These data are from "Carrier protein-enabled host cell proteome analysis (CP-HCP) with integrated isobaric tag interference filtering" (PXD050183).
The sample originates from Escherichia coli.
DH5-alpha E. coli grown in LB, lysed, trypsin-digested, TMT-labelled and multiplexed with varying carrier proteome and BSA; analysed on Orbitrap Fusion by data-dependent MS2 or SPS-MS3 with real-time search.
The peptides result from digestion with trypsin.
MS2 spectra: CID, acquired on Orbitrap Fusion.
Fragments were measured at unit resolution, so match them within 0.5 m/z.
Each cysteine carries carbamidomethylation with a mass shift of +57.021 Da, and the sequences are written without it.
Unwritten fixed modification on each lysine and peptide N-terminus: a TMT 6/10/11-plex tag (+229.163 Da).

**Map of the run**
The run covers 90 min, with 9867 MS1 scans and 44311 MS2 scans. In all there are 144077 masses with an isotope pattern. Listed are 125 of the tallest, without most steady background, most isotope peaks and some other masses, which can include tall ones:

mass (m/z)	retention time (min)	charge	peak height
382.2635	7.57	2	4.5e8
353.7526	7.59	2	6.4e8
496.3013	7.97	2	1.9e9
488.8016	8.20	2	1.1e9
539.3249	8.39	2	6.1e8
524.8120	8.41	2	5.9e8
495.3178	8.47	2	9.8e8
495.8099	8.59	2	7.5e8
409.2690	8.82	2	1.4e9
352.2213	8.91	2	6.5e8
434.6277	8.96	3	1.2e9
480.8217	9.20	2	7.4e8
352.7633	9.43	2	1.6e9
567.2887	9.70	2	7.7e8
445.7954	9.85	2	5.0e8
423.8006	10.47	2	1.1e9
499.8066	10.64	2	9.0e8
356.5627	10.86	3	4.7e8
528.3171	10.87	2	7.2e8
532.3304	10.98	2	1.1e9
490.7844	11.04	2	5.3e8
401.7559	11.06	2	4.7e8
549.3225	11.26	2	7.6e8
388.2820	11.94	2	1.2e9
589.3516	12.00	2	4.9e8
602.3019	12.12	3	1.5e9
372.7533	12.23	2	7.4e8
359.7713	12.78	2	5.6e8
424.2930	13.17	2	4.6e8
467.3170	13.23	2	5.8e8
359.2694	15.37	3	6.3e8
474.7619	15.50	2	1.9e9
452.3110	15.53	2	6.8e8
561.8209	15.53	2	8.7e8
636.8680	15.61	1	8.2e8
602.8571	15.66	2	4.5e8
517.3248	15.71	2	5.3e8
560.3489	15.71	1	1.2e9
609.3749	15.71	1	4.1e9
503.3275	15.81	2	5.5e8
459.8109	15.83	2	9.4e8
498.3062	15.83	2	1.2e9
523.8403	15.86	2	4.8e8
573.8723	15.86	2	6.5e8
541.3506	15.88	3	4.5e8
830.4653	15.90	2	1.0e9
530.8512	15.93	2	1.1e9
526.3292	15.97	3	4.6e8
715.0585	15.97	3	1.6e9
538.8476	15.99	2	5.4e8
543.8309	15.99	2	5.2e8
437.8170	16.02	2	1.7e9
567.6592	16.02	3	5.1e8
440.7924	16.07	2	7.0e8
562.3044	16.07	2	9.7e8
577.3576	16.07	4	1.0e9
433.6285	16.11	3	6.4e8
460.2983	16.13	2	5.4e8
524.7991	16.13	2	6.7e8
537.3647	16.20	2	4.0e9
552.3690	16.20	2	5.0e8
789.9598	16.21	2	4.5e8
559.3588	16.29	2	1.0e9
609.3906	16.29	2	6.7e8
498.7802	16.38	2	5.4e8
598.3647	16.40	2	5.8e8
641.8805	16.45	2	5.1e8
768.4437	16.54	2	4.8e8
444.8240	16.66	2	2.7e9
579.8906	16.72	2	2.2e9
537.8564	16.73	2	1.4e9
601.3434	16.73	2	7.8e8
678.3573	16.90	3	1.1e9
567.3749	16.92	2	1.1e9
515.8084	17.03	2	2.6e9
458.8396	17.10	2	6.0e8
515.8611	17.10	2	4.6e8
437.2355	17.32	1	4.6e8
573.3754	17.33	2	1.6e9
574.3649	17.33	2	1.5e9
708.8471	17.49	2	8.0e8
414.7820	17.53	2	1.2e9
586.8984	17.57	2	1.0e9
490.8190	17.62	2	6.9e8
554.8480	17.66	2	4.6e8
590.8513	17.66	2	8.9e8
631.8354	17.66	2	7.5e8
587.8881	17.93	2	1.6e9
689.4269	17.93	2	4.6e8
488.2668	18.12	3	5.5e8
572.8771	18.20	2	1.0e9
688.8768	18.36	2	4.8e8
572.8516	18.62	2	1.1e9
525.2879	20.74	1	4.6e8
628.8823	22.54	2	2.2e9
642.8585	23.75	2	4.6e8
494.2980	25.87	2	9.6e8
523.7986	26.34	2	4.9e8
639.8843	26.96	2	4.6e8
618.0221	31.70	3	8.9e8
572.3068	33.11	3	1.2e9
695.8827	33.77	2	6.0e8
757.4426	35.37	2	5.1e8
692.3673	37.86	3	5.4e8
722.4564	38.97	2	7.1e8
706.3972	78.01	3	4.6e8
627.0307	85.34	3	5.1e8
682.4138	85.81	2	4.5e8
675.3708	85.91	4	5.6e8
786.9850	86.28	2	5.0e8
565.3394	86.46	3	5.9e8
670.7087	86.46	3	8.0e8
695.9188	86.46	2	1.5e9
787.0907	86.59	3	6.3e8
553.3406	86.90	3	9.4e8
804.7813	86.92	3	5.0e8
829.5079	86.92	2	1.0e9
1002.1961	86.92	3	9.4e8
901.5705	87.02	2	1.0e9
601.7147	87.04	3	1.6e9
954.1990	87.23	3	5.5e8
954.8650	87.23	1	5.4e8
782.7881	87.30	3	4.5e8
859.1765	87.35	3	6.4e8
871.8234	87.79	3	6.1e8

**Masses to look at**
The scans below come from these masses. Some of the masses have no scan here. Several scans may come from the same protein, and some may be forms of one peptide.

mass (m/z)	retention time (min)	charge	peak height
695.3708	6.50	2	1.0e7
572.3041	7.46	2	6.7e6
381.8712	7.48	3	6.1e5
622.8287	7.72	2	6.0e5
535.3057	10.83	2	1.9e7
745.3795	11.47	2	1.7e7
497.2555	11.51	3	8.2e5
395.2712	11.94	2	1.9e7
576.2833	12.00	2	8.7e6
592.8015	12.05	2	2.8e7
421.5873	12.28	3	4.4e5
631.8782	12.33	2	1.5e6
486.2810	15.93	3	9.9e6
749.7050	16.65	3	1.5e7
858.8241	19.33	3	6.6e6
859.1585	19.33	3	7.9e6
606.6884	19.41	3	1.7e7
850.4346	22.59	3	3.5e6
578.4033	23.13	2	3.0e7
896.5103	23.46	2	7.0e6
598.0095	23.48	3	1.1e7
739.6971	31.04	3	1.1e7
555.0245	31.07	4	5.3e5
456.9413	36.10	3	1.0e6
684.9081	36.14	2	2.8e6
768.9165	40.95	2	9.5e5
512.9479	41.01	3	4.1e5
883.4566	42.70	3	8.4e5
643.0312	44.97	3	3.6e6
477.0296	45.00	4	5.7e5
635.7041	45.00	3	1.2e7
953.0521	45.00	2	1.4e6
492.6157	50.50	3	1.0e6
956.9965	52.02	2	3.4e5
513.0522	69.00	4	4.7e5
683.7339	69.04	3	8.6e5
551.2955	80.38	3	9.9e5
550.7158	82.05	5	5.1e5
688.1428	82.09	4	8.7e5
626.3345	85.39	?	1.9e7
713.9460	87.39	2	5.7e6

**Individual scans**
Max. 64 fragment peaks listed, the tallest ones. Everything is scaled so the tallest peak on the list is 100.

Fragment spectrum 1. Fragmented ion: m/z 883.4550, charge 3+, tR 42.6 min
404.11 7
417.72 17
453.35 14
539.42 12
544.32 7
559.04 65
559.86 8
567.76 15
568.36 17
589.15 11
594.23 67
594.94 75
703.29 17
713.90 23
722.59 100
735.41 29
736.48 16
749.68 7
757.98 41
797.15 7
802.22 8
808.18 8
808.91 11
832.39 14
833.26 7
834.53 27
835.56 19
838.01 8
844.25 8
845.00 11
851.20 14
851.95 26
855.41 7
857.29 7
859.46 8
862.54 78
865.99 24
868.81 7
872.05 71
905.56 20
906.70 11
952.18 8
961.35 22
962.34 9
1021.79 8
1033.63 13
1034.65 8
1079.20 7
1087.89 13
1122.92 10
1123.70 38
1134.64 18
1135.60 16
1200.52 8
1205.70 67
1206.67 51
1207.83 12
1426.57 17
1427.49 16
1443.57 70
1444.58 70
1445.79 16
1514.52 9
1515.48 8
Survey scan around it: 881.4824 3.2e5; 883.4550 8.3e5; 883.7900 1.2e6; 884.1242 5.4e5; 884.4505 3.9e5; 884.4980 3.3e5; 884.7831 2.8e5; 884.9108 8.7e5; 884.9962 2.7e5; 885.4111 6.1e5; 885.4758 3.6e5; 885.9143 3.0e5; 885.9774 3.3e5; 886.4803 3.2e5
Candidate: VPLPVVAQTAPEQQEENNADNR
Assignment confidence: 0.99
Source protein: Ribonuclease E (rne, P21513)
Peak identities: 404.11 y3, 417.72 b6++, 453.35 b7++, 539.42 b3, 589.15 y5, 703.29 y6, 722.59 y12++, 735.41 b5, 736.48 b5 isotope, 757.98 y13++, 808.18 y14++, 832.39 y7, 833.26 y7 isotope, 834.53 b6, 835.56 b6 isotope, 872.05 y15++, 905.56 b7, 906.70 b7 isotope, 961.35 y8, 962.34 y8 isotope, 1033.63 b8, 1034.65 b8 isotope, 1087.89 b18++, 1122.92 b19++, 1134.64 b9, 1135.60 b9 isotope, 1200.52 y10-NH3, 1205.70 b10, 1206.67 b10 isotope, 1426.57 y12-NH3, 1427.49 y12-NH3 isotope, 1443.57 y12, 1444.58 y12 isotope, 1514.52 y13, 1515.48 y13 isotope

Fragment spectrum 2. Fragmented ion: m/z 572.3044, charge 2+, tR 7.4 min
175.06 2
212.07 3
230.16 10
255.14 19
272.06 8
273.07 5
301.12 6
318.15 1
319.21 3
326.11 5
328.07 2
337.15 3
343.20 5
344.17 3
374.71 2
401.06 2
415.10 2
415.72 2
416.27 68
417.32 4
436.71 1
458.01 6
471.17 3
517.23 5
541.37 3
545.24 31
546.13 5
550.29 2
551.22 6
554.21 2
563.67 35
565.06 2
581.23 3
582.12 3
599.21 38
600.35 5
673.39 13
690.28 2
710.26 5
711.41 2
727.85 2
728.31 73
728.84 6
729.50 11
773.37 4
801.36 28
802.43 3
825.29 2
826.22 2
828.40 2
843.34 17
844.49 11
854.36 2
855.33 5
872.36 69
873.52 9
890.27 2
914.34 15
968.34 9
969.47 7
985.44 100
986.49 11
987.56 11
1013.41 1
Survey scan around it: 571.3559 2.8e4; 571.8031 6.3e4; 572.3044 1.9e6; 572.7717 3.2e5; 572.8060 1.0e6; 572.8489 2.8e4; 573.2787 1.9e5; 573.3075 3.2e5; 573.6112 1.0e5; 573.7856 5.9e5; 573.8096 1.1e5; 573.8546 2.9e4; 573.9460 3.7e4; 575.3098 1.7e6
Candidate: ADEQQAPR
Assignment confidence: 0.99
Source protein: Ribonuclease E (rne, P21513)
Peak identities: 175.06 y1, 255.14 y2-NH3, 272.06 y2, 301.12 b1, 326.11 y3-NH3, 343.20 y3, 416.27 b2, 417.32 b2 isotope, 471.17 y4, 517.23 a3, 545.24 b3, 546.13 b3 isotope, 563.67 precursor-H2O++, 581.23 y5-H2O, 599.21 y5, 600.35 y5 isotope, 673.39 b4, 710.26 y6-H2O, 711.41 y6-H2O isotope, 728.31 y6, 773.37 a5, 801.36 b5, 802.43 b5 isotope, 825.29 y7-H2O, 843.34 y7, 844.49 y7 isotope, 854.36 b6-H2O, 855.33 b6-NH3, 872.36 b6, 873.52 b6 isotope, 969.47 b7

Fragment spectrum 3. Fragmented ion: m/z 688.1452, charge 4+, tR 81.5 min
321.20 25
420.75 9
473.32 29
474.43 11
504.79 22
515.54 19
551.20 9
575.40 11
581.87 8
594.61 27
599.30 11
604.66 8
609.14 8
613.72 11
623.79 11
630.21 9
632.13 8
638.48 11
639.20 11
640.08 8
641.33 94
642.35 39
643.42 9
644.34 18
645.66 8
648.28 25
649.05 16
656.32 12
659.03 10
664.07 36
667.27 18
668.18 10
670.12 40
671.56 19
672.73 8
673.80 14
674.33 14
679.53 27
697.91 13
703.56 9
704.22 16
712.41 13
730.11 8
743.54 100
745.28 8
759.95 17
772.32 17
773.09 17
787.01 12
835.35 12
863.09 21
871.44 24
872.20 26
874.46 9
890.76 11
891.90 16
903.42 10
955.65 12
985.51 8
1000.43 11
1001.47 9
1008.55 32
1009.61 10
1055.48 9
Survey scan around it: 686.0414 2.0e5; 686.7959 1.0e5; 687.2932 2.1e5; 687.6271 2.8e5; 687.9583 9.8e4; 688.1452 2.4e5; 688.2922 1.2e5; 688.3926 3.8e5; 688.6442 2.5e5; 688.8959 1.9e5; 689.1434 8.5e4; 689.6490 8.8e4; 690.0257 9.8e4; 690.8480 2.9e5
Candidate: AMPDVPPAPTPAEPAAPVVAPAPK
Assignment confidence: 0.90
Source protein: Ribonuclease E (rne, P21513)
Peak identities: 321.20 y4++, 473.32 y2, 474.43 y2 isotope, 575.40 y10++, 641.33 y4, 642.35 y4 isotope, 644.34 b4, 712.41 y5, 743.54 b13-H2O++ or b5, 955.65 y18++, 1008.55 b8, 1009.61 b8 isotope

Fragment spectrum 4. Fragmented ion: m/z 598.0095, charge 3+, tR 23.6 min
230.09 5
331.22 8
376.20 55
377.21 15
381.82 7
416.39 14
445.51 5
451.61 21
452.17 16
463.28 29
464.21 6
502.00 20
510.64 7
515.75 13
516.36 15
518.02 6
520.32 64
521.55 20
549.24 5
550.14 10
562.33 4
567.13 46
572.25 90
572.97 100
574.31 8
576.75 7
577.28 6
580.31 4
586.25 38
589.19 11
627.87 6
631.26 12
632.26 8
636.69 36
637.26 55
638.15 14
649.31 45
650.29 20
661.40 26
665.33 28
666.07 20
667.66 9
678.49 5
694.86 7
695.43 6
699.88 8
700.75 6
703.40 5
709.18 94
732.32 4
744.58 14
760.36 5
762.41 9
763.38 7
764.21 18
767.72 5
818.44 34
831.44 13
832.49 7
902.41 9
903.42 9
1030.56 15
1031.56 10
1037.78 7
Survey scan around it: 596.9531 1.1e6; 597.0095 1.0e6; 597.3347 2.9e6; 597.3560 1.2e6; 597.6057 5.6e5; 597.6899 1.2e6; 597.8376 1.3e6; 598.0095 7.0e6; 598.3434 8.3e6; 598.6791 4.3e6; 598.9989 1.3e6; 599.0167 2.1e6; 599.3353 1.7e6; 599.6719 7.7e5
Candidate: FGPTAGAAQLEGSK
Assignment confidence: 0.99
Source protein: Phosphoribosylamine--glycine ligase (purD, P15640)
Peak identities: 376.20 y1, 381.82 y5++, 416.39 b7++, 451.61 b8++, 463.28 y2, 464.21 y2 isotope, 515.75 b9++, 520.32 y3, 572.25 b10++, 627.87 b11-H2O++, 631.26 y11++ or y4-H2O, 637.26 b11++, 649.31 y4, 650.29 y4 isotope, 665.33 b12++, 703.40 b5, 709.18 b13++, 760.36 b6, 762.41 y5, 831.44 b7, 832.49 b7 isotope, 902.41 b8, 1030.56 b9, 1031.56 b9 isotope

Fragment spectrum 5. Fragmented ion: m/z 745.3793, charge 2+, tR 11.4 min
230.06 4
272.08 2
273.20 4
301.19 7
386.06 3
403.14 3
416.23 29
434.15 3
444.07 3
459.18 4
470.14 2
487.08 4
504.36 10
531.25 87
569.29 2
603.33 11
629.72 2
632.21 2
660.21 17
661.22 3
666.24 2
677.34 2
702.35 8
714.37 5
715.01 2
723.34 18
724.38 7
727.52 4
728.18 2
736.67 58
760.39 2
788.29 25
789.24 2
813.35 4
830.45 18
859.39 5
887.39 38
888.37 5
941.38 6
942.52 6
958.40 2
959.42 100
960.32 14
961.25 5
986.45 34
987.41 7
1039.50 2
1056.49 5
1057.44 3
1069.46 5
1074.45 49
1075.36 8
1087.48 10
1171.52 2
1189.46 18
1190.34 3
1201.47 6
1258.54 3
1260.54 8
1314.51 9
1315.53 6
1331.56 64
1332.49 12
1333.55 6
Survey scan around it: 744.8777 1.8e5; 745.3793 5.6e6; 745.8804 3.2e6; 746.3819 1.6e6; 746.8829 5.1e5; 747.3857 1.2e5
Candidate: ADDEQVVTNGGR
Assignment confidence: 0.99
Source protein: Phosphoribosylamine--glycine ligase (purD, P15640)
Peak identities: 272.08 y3-NH3, 273.20 a1, 301.19 b1, 386.06 y4-NH3, 403.14 y4, 416.23 b2, 504.36 y5, 531.25 b3, 603.33 y6, 632.21 a4, 660.21 b4, 661.22 b4 isotope, 702.35 y7, 736.67 precursor-H2O++, 760.39 a5, 788.29 b5, 789.24 b5 isotope, 813.35 y8-NH3, 830.45 y8, 859.39 a6, 887.39 b6, 888.37 b6 isotope, 941.38 y9-H2O, 942.52 y9-NH3, 959.42 y9, 960.32 y9 isotope, 986.45 b7, 987.41 b7 isotope, 1056.49 y10-H2O, 1069.46 b8-H2O, 1074.45 y10, 1075.36 y10 isotope, 1087.48 b8, 1171.52 y11-H2O, 1189.46 y11, 1190.34 y11 isotope, 1201.47 b9, 1258.54 b10

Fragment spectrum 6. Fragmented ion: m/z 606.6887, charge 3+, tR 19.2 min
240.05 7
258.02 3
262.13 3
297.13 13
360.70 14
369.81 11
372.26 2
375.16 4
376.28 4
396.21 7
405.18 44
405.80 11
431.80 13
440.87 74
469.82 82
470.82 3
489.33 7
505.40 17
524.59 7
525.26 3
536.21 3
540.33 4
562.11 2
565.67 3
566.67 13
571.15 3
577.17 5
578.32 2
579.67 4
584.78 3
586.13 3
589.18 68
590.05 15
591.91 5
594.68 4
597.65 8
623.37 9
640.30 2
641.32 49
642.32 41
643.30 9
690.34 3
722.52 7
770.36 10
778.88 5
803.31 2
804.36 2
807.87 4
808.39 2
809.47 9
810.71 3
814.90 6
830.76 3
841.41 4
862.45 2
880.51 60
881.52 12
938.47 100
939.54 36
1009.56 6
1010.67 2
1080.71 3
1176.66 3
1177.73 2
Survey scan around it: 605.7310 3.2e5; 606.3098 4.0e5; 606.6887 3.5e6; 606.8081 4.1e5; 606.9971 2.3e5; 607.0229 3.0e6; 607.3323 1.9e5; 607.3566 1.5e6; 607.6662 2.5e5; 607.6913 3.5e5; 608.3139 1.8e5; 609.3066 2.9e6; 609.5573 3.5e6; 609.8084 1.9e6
Candidate: AAPATPAAPAQPGLLSR
Assignment confidence: 0.99
Source protein: Ribonuclease E (rne, P21513)
Peak identities: 262.13 y2, 369.81 b6++, 372.26 b2, 375.16 y3, 405.18 b7++, 431.80 b8-H2O++, 440.87 b8++, 469.82 y9++, 489.33 b9++, 505.40 y10++, 540.33 b4, 589.18 y12++ or b11++, 623.37 b5-H2O, 641.32 b5, 642.32 y6, 643.30 y6 isotope, 722.52 b14++, 770.36 y7, 778.88 b15++, 809.47 b7, 841.41 y8, 862.45 b8-H2O, 880.51 b8, 881.52 b8 isotope, 938.47 y9, 939.54 y9 isotope, 1009.56 y10, 1010.67 y10 isotope, 1080.71 y11, 1176.66 b11

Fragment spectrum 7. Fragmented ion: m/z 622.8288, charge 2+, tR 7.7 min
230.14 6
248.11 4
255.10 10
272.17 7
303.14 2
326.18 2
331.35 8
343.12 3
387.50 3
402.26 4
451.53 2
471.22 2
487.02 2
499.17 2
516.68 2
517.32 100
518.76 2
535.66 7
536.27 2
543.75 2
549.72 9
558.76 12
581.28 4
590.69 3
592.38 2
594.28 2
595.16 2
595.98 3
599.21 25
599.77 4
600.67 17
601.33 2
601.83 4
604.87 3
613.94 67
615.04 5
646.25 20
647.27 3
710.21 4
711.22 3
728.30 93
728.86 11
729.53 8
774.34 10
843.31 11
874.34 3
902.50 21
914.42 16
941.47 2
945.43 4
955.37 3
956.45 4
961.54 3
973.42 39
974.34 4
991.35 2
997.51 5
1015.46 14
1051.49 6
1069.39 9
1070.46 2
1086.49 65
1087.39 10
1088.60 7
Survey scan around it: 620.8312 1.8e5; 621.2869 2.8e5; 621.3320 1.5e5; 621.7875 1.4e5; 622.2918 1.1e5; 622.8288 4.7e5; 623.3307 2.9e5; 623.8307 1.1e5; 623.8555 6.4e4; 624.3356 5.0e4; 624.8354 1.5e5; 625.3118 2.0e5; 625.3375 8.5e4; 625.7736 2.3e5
Compared with scan 2, the neutral mass is about 101.05 Da heavier. Shared peaks include scan 2's y2, y3, y4, y5, y6 and y7. Moved by the same mass: scan 2's b1 to 402.26 (b2 here), b2 to 517.32 (b3 here), b3 to 646.25 (b4 here), b4 to 774.34 (b5 here), b5 to 902.50 (b6 here).
Candidate: TADEQQAPR
Assignment confidence: 0.99
Source protein: Ribonuclease E (rne, P21513)
Peak identities: 255.10 y2-NH3, 272.17 y2, 331.35 b1, 343.12 y3, 402.26 b2, 471.22 y4, 517.32 b3, 581.28 y5-H2O, 599.21 y5, 613.94 precursor-H2O++, 646.25 b4, 647.27 b4 isotope, 710.21 y6-H2O, 728.30 y6, 774.34 b5, 843.31 y7, 902.50 b6, 914.42 y8, 945.43 a7, 955.37 b7-H2O, 956.45 b7-NH3, 973.42 b7, 974.34 b7 isotope

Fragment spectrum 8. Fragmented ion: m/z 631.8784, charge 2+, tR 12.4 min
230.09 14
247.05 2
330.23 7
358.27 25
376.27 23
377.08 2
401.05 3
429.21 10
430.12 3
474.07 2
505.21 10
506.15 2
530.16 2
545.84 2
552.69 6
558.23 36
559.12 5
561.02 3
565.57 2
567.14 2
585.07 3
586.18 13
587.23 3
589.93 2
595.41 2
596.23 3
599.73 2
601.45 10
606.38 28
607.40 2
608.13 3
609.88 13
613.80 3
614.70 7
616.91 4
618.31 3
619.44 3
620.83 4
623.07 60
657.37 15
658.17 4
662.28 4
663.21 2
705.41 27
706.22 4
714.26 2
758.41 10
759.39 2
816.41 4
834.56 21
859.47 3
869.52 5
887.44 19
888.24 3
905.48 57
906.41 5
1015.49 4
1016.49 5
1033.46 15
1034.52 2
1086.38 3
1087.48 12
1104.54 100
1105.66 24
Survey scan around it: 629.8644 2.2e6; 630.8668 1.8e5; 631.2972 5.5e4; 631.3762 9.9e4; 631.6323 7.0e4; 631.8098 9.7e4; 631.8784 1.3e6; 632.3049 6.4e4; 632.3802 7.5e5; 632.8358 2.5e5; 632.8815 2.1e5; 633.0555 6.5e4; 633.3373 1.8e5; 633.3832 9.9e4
Candidate: QAEVTEK
Assignment confidence: 0.99
Source protein: Ribonuclease E (rne, P21513)
Peak identities: 330.23 a1, 358.27 b1 or y1-H2O, 376.27 y1, 377.08 y1 isotope, 429.21 b2, 430.12 b2 isotope, 505.21 y2, 506.15 y2 isotope, 558.23 b3, 559.12 b3 isotope, 606.38 y3, 607.40 y3 isotope, 623.07 precursor-H2O++, 657.37 b4, 705.41 y4, 706.22 y4 isotope, 758.41 b5, 759.39 b5 isotope, 816.41 y5-H2O, 834.56 y5, 859.47 a6, 869.52 b6-H2O, 887.44 b6, 888.24 b6 isotope, 905.48 y6, 906.41 y6 isotope

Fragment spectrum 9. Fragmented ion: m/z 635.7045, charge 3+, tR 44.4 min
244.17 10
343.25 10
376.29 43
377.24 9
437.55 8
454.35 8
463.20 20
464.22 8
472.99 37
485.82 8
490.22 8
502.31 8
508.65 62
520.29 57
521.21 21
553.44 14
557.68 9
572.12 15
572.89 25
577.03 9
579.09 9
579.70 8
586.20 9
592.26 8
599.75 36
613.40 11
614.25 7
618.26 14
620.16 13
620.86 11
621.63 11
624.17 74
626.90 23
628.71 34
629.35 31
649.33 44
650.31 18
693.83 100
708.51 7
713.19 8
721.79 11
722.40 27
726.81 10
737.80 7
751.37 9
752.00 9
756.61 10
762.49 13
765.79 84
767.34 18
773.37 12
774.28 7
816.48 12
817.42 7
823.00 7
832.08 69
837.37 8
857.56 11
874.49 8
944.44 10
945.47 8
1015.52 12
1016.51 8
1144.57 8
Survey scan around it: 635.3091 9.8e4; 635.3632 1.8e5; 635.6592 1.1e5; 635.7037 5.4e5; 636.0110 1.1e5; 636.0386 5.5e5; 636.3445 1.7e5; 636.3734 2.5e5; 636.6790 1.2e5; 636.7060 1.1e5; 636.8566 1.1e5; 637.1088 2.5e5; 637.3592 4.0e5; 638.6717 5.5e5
Compared with scan 4, this peptide measures about 113.09 Da heavier. Shared peaks include that scan's y1, y2, y3, y4 and y5. Shifted by that mass, divided by the ion's charge: that scan's b5 to 816.48 (b6 here), b7 to 944.44 (b8 here), b7++ to 472.99 (b8++ here), b8 to 1015.52 (b9 here), b10++ to 628.71 (b11++ here).
Candidate: IFGPTAGAAQLEGSK
Assignment confidence: 0.99
Source protein: Phosphoribosylamine--glycine ligase (purD, P15640)
Peak identities: 343.25 b1, 376.29 y1, 377.24 y1 isotope, 437.55 b7++, 463.20 y2, 464.22 y2 isotope, 472.99 b8++, 490.22 b2, 502.31 y3-H2O, 508.65 b9++, 520.29 y3, 521.21 y3 isotope, 628.71 b11++, 649.33 y4, 650.31 y4 isotope, 693.83 b12++, 708.51 y13++, 721.79 b13++, 756.61 b14-H2O++, 762.49 y5, 765.79 b14++, 816.48 b6, 817.42 b6 isotope, 944.44 b8, 1015.52 b9, 1016.51 b9 isotope

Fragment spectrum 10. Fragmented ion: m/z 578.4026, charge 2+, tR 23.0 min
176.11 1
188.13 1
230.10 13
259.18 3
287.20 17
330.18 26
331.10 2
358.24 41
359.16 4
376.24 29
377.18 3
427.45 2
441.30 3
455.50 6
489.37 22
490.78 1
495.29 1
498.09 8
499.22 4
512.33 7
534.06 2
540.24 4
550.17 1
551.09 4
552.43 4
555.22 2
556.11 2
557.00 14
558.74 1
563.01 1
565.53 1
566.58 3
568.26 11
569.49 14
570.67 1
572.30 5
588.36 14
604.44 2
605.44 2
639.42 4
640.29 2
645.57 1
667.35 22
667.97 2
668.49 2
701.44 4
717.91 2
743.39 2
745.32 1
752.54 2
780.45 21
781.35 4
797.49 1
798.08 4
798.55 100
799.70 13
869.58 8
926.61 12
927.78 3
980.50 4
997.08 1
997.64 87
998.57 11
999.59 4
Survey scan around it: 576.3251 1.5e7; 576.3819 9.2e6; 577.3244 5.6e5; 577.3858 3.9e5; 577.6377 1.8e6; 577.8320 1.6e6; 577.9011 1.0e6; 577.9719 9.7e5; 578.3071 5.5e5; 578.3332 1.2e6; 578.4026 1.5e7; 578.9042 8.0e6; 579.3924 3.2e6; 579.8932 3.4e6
Candidate: GAPIVIK
Assignment confidence: 0.99
Source protein: Phosphoribosylamine--glycine ligase (purD, P15640)
Peak identities: 259.18 a1, 287.20 b1, 330.18 a2, 358.24 b2, 376.24 y1, 377.18 y1 isotope, 489.37 y2, 568.26 b4, 569.49 precursor-H2O++, 588.36 y3, 639.42 a5, 667.35 b5, 701.44 y4, 752.54 a6, 780.45 b6, 781.35 b6 isotope, 798.55 y5, 799.70 y5 isotope, 869.58 y6

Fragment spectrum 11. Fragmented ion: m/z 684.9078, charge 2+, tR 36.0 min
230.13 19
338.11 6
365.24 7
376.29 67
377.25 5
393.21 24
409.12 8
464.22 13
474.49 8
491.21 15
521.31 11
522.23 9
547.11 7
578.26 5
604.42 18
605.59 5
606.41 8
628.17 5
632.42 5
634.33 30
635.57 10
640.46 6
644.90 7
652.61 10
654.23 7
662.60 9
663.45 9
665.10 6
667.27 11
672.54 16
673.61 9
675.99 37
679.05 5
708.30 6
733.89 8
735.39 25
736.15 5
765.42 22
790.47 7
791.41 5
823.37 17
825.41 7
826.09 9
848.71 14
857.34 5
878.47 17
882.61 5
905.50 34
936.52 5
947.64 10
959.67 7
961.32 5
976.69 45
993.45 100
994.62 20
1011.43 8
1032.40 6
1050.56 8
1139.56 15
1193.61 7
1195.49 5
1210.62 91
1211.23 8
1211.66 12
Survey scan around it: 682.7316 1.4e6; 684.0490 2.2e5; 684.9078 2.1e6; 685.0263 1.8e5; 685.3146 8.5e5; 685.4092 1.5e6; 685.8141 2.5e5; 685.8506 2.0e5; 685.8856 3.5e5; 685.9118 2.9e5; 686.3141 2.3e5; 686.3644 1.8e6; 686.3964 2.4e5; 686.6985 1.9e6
Candidate: YAGLMIDK
Assignment confidence: 0.99
Source protein: Phosphoribosylamine--glycine ligase (purD, P15640)
Peak identities: 365.24 a1, 376.29 y1, 377.25 y1 isotope, 393.21 b1, 464.22 b2, 491.21 y2, 521.31 b3, 604.42 y3, 605.59 y3 isotope, 634.33 b4, 675.99 precursor-H2O++, 735.39 y4, 765.42 b5, 878.47 b6, 905.50 y6, 976.69 y7, 993.45 b7, 994.62 b7 isotope

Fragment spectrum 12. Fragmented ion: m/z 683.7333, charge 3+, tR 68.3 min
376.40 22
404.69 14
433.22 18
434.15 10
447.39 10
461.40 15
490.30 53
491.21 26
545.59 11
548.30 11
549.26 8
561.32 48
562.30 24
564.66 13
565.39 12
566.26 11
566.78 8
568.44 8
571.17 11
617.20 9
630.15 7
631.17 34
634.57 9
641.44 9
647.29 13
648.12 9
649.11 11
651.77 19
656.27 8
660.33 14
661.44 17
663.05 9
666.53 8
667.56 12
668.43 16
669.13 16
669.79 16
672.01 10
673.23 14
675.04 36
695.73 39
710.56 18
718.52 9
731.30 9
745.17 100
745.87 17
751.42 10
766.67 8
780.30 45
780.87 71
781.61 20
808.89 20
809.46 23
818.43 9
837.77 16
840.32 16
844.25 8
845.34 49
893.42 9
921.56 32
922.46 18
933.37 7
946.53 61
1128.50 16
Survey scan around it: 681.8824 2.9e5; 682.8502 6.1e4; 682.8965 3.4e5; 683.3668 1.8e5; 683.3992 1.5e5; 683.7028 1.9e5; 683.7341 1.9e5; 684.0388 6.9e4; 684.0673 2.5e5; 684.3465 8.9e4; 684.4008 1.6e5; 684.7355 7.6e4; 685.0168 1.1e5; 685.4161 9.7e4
Candidate: GDVIHGLPLEEVAGGK
Assignment confidence: 0.99
Source protein: Phosphoribosylamine--glycine ligase (purD, P15640)
Peak identities: 376.40 y1 or b5++, 404.69 b6++, 433.22 y2, 461.40 b7++, 490.30 y3, 561.32 y4, 562.30 y4 isotope, 566.78 b9++, 631.17 b10++, 660.33 y5, 695.73 b11++, 718.52 y12++, 745.17 b12++, 751.42 b5, 780.87 b13++, 808.89 b14++, 837.77 b15++, 921.56 b7, 922.46 b7 isotope, 1128.50 y9

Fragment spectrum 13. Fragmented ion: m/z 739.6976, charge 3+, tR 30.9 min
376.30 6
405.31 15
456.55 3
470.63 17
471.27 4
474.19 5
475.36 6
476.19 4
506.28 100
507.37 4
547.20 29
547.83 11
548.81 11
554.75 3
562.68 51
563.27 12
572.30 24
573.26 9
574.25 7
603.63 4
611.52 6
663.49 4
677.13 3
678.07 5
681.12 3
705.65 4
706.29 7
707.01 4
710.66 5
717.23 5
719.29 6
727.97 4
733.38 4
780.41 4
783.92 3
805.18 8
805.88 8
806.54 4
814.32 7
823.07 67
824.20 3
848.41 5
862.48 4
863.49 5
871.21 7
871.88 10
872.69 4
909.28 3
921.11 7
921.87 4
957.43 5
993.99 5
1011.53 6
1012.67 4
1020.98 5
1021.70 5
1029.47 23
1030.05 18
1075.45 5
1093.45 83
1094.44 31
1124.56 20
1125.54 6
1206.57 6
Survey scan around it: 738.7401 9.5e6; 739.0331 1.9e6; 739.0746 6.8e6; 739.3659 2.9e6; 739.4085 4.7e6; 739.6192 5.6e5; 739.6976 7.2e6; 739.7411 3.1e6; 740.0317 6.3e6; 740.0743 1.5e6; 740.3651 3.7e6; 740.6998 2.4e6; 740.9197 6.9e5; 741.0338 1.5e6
Candidate: LHEEAMALPSEEEFAER
Assignment confidence: 0.99
Source protein: Ribonuclease E (rne, P21513)
Peak identities: 405.31 b5++, 470.63 b6++, 506.28 b7++, 547.20 y9++, 562.68 b8++, 611.52 b9++, 780.41 y6, 783.92 b12++, 805.18 y14++, 848.41 b13++, 909.28 y7, 957.43 b15++, 1011.53 b7, 1012.67 b7 isotope, 1093.45 y9, 1094.44 y9 isotope, 1124.56 b8, 1125.54 b8 isotope, 1206.57 y10

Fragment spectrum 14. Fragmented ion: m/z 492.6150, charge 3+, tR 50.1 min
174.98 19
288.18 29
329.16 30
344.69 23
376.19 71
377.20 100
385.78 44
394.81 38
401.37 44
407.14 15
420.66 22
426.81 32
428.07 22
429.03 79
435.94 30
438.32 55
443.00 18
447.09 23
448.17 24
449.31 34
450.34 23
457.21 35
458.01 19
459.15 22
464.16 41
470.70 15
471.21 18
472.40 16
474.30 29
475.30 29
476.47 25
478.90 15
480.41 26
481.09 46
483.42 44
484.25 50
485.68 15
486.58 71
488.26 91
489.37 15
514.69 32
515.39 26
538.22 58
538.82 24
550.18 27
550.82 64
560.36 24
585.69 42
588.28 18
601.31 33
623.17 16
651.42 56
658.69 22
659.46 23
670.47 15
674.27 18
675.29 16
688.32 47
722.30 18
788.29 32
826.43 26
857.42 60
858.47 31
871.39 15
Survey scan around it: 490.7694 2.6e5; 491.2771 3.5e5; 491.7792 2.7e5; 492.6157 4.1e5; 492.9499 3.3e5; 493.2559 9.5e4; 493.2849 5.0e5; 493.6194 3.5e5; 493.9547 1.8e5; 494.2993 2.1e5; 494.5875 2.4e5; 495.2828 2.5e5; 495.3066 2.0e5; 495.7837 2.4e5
Candidate: DNESLSLSILR
Assignment confidence: 0.99
Source protein: Ribonuclease E (rne, P21513)
Peak identities: 174.98 y1, 288.18 y2, 344.69 y6++, 385.78 b5-H2O++, 394.81 b5++, 401.37 y7++, 438.32 b6++, 459.15 b2, 471.21 y4-NH3, 485.68 b7-H2O++, 486.58 precursor-H2O+++, 488.26 y4, 489.37 y4 isotope, 538.22 b8++, 585.69 b9-H2O++, 588.28 b3, 601.31 y5, 651.42 b10++, 688.32 y6, 788.29 b5

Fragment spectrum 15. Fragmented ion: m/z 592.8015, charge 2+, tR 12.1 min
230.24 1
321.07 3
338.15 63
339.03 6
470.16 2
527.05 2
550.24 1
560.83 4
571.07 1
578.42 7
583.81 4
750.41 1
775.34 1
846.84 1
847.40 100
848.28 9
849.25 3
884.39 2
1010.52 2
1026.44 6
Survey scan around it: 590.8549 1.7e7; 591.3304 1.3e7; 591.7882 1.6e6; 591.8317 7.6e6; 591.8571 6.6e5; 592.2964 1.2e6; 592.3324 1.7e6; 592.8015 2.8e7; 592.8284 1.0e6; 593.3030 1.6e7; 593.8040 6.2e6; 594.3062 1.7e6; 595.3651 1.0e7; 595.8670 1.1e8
Candidate: AGGYPGDYR
Assignment confidence: 0.98
Source protein: Phosphoribosylamine--glycine ligase (purD, P15640)
Peak identities: 321.07 y2-NH3, 338.15 y2, 578.42 b4, 583.81 precursor-H2O++, 847.40 b7, 848.28 b7 isotope, 884.39 y8, 1010.52 b8

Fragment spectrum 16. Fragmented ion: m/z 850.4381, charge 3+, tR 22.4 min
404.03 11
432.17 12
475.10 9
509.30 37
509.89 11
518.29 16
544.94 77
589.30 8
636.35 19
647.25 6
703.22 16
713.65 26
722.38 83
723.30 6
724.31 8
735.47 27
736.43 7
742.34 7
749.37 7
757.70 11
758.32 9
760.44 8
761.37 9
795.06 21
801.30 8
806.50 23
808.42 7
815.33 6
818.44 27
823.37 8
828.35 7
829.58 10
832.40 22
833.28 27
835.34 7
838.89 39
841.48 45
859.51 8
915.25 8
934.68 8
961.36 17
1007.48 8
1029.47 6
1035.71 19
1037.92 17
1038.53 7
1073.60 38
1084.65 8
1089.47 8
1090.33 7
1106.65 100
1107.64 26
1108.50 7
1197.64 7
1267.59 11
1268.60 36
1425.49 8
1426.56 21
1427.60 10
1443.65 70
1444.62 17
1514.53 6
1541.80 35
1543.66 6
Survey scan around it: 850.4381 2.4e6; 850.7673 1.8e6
Against scan 1, the neutral mass is about 99.05 Da lighter. Recurring here: that scan's y6, y7, y8, y12, y12++, y13, y13++ and y14++. Moved by the same mass: scan 1's b5 to 636.35 (b4 here), b6 to 735.47 (b5 here), b7 to 806.50 (b6 here), b8 to 934.68 (b7 here), b9 to 1035.71 (b8 here).
Candidate: PLPVVAQTAPEQQEENNADNR
Assignment confidence: 0.99
Source protein: Ribonuclease E (rne, P21513)
Peak identities: 404.03 y3 or b6++, 475.10 y4, 509.30 a3, 518.29 b8++, 589.30 y5, 636.35 b4, 703.22 y6, 722.38 y12++, 735.47 b5, 736.43 b5 isotope, 757.70 y13++, 795.06 b13++, 806.50 b6, 808.42 y14++, 815.33 y7-NH3, 832.40 y7, 859.51 b14++, 915.25 b15-H2O++, 934.68 b7, 961.36 y8, 1035.71 b8, 1037.92 b17++, 1073.60 b18++, 1089.47 y9, 1090.33 y9 isotope, 1106.65 b9, 1107.64 b9 isotope, 1426.56 y12-NH3, 1427.60 y12-NH3 isotope, 1443.65 y12, 1444.62 y12 isotope, 1514.53 y13

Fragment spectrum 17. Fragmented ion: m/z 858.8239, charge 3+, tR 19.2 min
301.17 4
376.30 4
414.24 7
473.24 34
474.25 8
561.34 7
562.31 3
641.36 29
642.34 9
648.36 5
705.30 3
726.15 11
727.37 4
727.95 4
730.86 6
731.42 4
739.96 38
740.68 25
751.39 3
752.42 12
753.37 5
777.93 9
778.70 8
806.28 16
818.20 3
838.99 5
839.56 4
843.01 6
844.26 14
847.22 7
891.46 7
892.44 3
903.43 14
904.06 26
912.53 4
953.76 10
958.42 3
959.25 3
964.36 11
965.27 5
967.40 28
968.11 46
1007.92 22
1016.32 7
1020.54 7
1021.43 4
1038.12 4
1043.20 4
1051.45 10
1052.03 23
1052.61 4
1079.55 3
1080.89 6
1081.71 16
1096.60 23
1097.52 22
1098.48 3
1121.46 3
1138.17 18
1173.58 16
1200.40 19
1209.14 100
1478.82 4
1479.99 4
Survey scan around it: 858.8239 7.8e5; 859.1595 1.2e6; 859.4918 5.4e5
Candidate: ALFSGGEETKPTEQPAPK
Assignment confidence: 0.99
Source protein: Ribonuclease E (rne, P21513)
Peak identities: 301.17 b1, 376.30 y1, 414.24 b2, 473.24 y2, 474.25 y2 isotope, 641.36 y4, 642.34 y4 isotope, 648.36 b4, 705.30 b5, 730.86 b10-H2O++, 739.96 b10++, 751.39 y5-H2O, 752.42 y5-NH3, 753.37 y5-NH3 isotope, 777.93 y10++, 838.99 b12++, 891.46 b7, 892.44 b7 isotope, 903.43 b13++, 958.42 b14-H2O++, 964.36 y14++, 967.40 b14++, 1007.92 y15++, 1016.32 b15++, 1020.54 b8, 1021.43 b8 isotope, 1052.03 b16++, 1079.55 y8-NH3, 1080.89 y16++, 1096.60 y8, 1121.46 b9, 1478.82 b10, 1479.99 b10 isotope

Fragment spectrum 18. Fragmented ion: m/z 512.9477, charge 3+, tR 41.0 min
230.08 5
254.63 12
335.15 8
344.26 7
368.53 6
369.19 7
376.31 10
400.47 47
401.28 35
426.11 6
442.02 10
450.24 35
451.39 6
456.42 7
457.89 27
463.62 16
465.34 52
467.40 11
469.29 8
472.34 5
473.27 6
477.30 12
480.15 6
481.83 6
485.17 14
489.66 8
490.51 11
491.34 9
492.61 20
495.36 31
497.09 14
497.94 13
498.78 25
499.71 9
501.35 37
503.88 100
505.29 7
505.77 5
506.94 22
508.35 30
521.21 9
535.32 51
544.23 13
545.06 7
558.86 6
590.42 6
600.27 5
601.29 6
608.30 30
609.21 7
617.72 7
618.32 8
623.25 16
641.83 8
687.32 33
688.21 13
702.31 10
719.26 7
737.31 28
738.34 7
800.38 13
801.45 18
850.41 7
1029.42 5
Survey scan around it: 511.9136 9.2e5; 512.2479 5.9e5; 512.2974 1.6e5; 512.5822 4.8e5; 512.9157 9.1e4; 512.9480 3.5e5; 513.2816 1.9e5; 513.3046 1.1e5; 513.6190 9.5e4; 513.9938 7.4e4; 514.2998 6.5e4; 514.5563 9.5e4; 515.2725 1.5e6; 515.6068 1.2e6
Candidate: IESQIESAFQR
Assignment confidence: 0.99
Source protein: Ribonuclease E (rne, P21513)
Peak identities: 369.19 y6++, 400.47 b5++, 450.24 y3, 451.39 y3 isotope, 465.34 b6++, 472.34 b2, 489.66 y8++, 506.94 precursor-H2O+++, 521.21 y4, 535.32 b8-H2O++, 544.23 b8++, 608.30 y5, 609.21 y5 isotope, 618.32 b9++, 687.32 b4, 688.21 b4 isotope, 737.31 y6, 738.34 y6 isotope, 800.38 b5, 850.41 y7

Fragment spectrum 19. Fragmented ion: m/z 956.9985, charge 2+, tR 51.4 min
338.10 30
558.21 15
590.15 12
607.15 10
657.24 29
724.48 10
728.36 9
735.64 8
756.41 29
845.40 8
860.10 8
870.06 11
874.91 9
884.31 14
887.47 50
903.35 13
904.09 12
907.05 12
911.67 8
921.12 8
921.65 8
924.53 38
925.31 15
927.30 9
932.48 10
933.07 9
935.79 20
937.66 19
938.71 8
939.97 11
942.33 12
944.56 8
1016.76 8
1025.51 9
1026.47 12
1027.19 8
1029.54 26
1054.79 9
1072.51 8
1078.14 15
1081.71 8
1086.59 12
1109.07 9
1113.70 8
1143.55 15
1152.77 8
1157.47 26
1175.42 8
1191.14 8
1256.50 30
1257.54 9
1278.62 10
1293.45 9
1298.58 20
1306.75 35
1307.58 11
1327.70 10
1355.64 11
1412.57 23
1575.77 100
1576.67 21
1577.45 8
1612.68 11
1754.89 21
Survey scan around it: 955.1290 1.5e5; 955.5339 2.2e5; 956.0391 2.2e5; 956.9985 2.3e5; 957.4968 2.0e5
Relative to scan 15, this peptide measures about 728.39 Da heavier. Recurring here: that scan's y2 and y8. Shifted by that mass: scan 15's b4 to 1306.75 (b12 here), b7 to 1575.77 (b15 here).
Candidate: ASLGVVMAAGGYPGDYR
Assignment confidence: 0.99
Source protein: Phosphoribosylamine--glycine ligase (purD, P15640)
Peak identities: 338.10 y2, 558.21 b4, 590.15 y5-NH3, 607.15 y5, 657.24 b5, 728.36 a6, 756.41 b6, 884.31 y8, 887.47 b7, 1026.47 y10, 1029.54 b9, 1086.59 b10, 1143.55 b11, 1157.47 y11, 1256.50 y12, 1257.54 y12 isotope, 1278.62 a12, 1306.75 b12, 1307.58 b12 isotope, 1355.64 y13, 1412.57 y14, 1575.77 b15, 1576.67 b15 isotope, 1612.68 y16

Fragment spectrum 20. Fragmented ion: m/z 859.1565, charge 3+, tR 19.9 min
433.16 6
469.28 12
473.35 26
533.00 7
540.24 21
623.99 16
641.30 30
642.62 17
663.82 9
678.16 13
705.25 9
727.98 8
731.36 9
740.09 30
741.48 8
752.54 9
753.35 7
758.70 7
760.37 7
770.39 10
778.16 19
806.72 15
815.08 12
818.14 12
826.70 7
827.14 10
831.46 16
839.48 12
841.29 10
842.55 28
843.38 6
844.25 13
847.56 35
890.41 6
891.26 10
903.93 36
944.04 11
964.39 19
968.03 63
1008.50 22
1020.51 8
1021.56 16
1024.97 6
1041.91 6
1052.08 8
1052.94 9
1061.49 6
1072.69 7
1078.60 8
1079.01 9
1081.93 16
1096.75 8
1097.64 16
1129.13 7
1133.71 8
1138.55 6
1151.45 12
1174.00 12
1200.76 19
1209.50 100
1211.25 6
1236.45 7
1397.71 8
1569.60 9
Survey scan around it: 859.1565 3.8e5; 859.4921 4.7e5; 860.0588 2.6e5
Relative to scan 17, this peptide measures about 1.00 Da heavier. Recurring here: that scan's b5, b8, b10++, b16++, y2, y4 and y14++.
Candidate: ALFSGGEETKPTEQ(deam)PAPK
Assignment confidence: 0.90
Source protein: Ribonuclease E (rne, P21513)
Peak identities: 473.35 y2, 641.30 y4, 705.25 b5, 727.98 y9++, 740.09 b10++, 752.54 y5-H2O, 770.39 y5, 903.93 b13++, 964.39 y14++, 968.03 b14++, 1020.51 b8, 1052.08 b16++, 1072.69 y16-H2O++, 1081.93 y16++, 1097.64 y8, 1129.13 y17-H2O++, 1138.55 y17++

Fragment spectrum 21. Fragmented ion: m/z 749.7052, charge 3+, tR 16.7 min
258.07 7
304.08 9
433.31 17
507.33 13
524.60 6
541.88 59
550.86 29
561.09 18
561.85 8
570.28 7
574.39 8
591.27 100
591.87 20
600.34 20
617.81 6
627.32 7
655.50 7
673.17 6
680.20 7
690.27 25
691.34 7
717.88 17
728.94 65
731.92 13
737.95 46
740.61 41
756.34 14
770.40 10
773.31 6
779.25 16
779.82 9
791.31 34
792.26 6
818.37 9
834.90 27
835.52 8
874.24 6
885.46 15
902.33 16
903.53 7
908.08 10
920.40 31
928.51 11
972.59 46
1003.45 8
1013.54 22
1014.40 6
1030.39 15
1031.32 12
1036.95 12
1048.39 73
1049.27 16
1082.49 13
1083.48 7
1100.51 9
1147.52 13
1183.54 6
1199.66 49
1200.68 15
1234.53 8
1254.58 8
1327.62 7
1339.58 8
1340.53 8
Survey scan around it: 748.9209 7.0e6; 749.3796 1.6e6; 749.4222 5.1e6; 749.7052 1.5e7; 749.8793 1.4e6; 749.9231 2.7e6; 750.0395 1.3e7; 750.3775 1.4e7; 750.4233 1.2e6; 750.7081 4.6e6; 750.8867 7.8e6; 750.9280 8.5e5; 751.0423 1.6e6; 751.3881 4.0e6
Candidate: ALNVEEQSVQETEQEER
Assignment confidence: 0.99
Source protein: Ribonuclease E (rne, P21513)
Peak identities: 304.08 y2, 433.31 y3, 507.33 b7++, 524.60 y8++, 541.88 b8-H2O++, 550.86 b8++, 574.39 y9++, 591.27 b9-H2O++, 600.34 b9++, 617.81 y10++, 627.32 b4, 655.50 b10-H2O++, 690.27 y5, 691.34 y5 isotope, 728.94 b11++, 756.34 b5, 770.40 b12-H2O++, 773.31 y6-H2O, 779.25 b12++, 791.31 y6, 792.26 y6 isotope, 834.90 b13-H2O++, 885.46 b6, 902.33 y7-H2O, 903.53 y7-H2O isotope, 908.08 b14++, 920.40 y7, 972.59 b15++, 1013.54 b7, 1014.40 b7 isotope, 1030.39 y8-H2O, 1031.32 y8-H2O isotope, 1036.95 b16++, 1048.39 y8, 1049.27 y8 isotope, 1100.51 b8, 1147.52 y9, 1199.66 b9, 1200.68 b9 isotope, 1234.53 y10, 1327.62 b10

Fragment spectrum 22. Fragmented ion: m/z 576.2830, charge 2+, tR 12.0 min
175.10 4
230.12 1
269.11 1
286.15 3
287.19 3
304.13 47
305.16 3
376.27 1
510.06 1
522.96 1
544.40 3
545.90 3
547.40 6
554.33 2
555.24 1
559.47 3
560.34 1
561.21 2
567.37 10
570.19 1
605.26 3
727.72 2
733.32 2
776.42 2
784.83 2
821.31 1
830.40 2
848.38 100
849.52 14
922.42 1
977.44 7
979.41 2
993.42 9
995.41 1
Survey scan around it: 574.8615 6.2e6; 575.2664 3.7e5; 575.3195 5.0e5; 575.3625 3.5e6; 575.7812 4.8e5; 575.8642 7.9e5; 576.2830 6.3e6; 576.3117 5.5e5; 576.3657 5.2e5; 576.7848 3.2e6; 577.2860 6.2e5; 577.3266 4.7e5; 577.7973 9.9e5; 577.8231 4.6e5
Candidate: TSEWDER
Assignment confidence: 0.98
Source protein: Phosphoribosylamine--glycine ligase (purD, P15640)
Peak identities: 175.10 y1, 286.15 y2-H2O, 287.19 y2-NH3, 304.13 y2, 547.40 b3, 567.37 precursor-H2O++, 605.26 y4, 733.32 b4, 830.40 b5-H2O, 848.38 b5, 849.52 b5 isotope, 977.44 b6

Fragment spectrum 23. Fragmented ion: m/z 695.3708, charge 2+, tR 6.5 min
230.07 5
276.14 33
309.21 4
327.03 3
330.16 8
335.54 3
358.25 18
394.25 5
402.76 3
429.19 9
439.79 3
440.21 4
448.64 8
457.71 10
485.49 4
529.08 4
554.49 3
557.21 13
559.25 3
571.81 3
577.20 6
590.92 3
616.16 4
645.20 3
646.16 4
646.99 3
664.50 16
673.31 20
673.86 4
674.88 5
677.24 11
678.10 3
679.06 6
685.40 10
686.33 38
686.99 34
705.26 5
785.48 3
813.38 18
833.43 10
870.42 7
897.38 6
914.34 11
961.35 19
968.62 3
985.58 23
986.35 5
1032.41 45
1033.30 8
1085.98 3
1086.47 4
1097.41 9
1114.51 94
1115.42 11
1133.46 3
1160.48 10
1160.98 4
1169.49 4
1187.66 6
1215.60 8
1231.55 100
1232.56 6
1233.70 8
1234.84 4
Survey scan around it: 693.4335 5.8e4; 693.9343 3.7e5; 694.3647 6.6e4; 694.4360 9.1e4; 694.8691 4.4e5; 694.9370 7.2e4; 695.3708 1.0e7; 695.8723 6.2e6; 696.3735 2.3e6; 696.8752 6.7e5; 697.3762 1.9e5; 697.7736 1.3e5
Candidate: QAQQQTAETR
Assignment confidence: 0.99
Source protein: Ribonuclease E (rne, P21513)
Peak identities: 276.14 y2, 330.16 a1, 358.25 b1, 429.19 b2, 557.21 b3, 559.25 y5-H2O, 577.20 y5, 685.40 b4, 686.33 precursor-H2O++, 705.26 y6, 785.48 a5, 813.38 b5, 833.43 y7, 897.38 b6-NH3, 914.34 b6, 961.35 y8, 985.58 b7, 1032.41 y9, 1033.30 y9 isotope, 1086.47 a8, 1097.41 b8-NH3, 1114.51 b8, 1115.42 b8 isotope, 1187.66 a9, 1215.60 b9

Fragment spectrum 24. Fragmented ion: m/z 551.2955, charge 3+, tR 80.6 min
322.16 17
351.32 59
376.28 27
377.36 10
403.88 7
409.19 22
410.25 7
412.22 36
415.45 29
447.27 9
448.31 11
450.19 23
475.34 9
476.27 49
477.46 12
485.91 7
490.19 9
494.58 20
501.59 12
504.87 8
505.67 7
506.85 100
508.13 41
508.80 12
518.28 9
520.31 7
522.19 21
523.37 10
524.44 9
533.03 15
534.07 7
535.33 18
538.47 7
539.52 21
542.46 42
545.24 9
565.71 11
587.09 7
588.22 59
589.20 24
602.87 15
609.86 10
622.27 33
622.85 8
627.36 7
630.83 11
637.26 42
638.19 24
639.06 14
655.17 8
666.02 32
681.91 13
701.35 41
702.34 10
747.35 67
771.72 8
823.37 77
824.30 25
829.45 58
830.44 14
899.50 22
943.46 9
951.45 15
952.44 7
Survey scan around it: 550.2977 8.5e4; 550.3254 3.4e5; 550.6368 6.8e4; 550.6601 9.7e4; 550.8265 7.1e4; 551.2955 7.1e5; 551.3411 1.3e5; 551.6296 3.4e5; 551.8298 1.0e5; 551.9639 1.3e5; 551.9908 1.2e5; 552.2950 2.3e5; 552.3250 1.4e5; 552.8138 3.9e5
Candidate: SAEALQWDLSFR
Assignment confidence: 0.99
Source protein: Ribonuclease E (rne, P21513)
Peak identities: 322.16 y2, 409.19 y3, 410.25 y3 isotope, 412.22 y6++, 415.45 b6++, 476.27 y7++, 508.13 b7++, 522.19 y4, 533.03 y8++, 565.71 b8++, 588.22 b4, 589.20 b4 isotope, 622.27 b9++, 637.26 y5, 666.02 b10++, 701.35 b5, 702.34 b5 isotope, 823.37 y6, 824.30 y6 isotope, 829.45 b6, 830.44 b6 isotope, 951.45 y7, 952.44 y7 isotope

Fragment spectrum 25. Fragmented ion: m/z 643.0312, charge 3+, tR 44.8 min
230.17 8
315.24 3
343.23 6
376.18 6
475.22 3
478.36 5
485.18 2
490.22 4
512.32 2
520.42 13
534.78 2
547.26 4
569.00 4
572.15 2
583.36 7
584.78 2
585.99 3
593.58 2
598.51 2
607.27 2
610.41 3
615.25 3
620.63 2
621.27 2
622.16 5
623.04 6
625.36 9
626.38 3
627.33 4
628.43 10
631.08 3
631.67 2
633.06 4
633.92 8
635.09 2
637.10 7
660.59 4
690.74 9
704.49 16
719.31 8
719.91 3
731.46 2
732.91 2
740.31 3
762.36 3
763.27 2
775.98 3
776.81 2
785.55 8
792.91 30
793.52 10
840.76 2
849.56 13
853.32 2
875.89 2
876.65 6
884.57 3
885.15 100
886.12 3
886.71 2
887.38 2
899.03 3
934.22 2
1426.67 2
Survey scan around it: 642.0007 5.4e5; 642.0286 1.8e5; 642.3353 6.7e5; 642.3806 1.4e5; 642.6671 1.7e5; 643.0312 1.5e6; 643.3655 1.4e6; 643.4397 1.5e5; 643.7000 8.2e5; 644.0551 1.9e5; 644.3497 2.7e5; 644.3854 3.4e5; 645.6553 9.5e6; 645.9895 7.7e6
Candidate: unknown

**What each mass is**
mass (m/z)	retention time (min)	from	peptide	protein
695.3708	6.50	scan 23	QAQQQTAETR	rne
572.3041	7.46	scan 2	ADEQQAPR	rne
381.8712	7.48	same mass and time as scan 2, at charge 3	ADEQQAPR	rne
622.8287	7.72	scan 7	TADEQQAPR	rne
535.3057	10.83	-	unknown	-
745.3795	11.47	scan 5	ADDEQVVTNGGR	purD
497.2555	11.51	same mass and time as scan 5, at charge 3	ADDEQVVTNGGR	purD
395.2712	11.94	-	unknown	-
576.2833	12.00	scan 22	TSEWDER	purD
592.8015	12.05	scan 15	AGGYPGDYR	purD
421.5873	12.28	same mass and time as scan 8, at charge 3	QAEVTEK	rne
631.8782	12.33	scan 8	QAEVTEK	rne
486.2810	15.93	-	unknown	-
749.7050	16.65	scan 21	ALNVEEQSVQETEQEER	rne
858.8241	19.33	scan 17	ALFSGGEETKPTEQPAPK	rne
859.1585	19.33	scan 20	ALFSGGEETKPTEQ(deam)PAPK	rne
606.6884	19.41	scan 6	AAPATPAAPAQPGLLSR	rne
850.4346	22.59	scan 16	PLPVVAQTAPEQQEENNADNR	rne
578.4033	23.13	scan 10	GAPIVIK	purD
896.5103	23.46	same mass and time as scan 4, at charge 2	FGPTAGAAQLEGSK	purD
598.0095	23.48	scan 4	FGPTAGAAQLEGSK	purD
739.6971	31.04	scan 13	LHEEAMALPSEEEFAER	rne
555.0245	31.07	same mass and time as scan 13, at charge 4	LHEEAMALPSEEEFAER	rne
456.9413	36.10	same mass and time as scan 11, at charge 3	YAGLMIDK	purD
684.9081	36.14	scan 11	YAGLMIDK	purD
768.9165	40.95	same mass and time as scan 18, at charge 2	IESQIESAFQR	rne
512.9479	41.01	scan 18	IESQIESAFQR	rne
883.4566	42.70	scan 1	VPLPVVAQTAPEQQEENNADNR	rne
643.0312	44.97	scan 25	unknown	-
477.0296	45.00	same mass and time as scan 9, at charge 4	IFGPTAGAAQLEGSK	purD
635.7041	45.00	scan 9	IFGPTAGAAQLEGSK	purD
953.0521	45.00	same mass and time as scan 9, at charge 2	IFGPTAGAAQLEGSK	purD
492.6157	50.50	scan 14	DNESLSLSILR	rne
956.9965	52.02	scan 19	ASLGVVMAAGGYPGDYR	purD
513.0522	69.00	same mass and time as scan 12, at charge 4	GDVIHGLPLEEVAGGK	purD
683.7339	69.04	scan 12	GDVIHGLPLEEVAGGK	purD
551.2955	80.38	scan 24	SAEALQWDLSFR	rne
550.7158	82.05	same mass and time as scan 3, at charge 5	AMPDVPPAPTPAEPAAPVVAPAPK	rne
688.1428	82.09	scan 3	AMPDVPPAPTPAEPAAPVVAPAPK	rne
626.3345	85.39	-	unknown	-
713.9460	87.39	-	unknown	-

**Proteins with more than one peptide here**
- Scans 1, 2, 3, 6, 7, 8, 13, 14, 16, 17, 18, 20, 21, 23 and 24: 14 peptides of Ribonuclease E (rne, P21513). These scans cover residues 176-187, 271-281, 415-425, 505-521, 533-573, 580-597, 645-654, 659-665, 668-676, 696-712 and 768-789 of its 1061 residues.
- Scans 4, 5, 9, 10, 11, 12, 15, 19 and 22: 9 peptides of Phosphoribosylamine--glycine ligase (purD, P15640). These scans cover residues 91-105, 139-145, 271-278, 323-346, 348-363 and 372-383 of its 429 residues.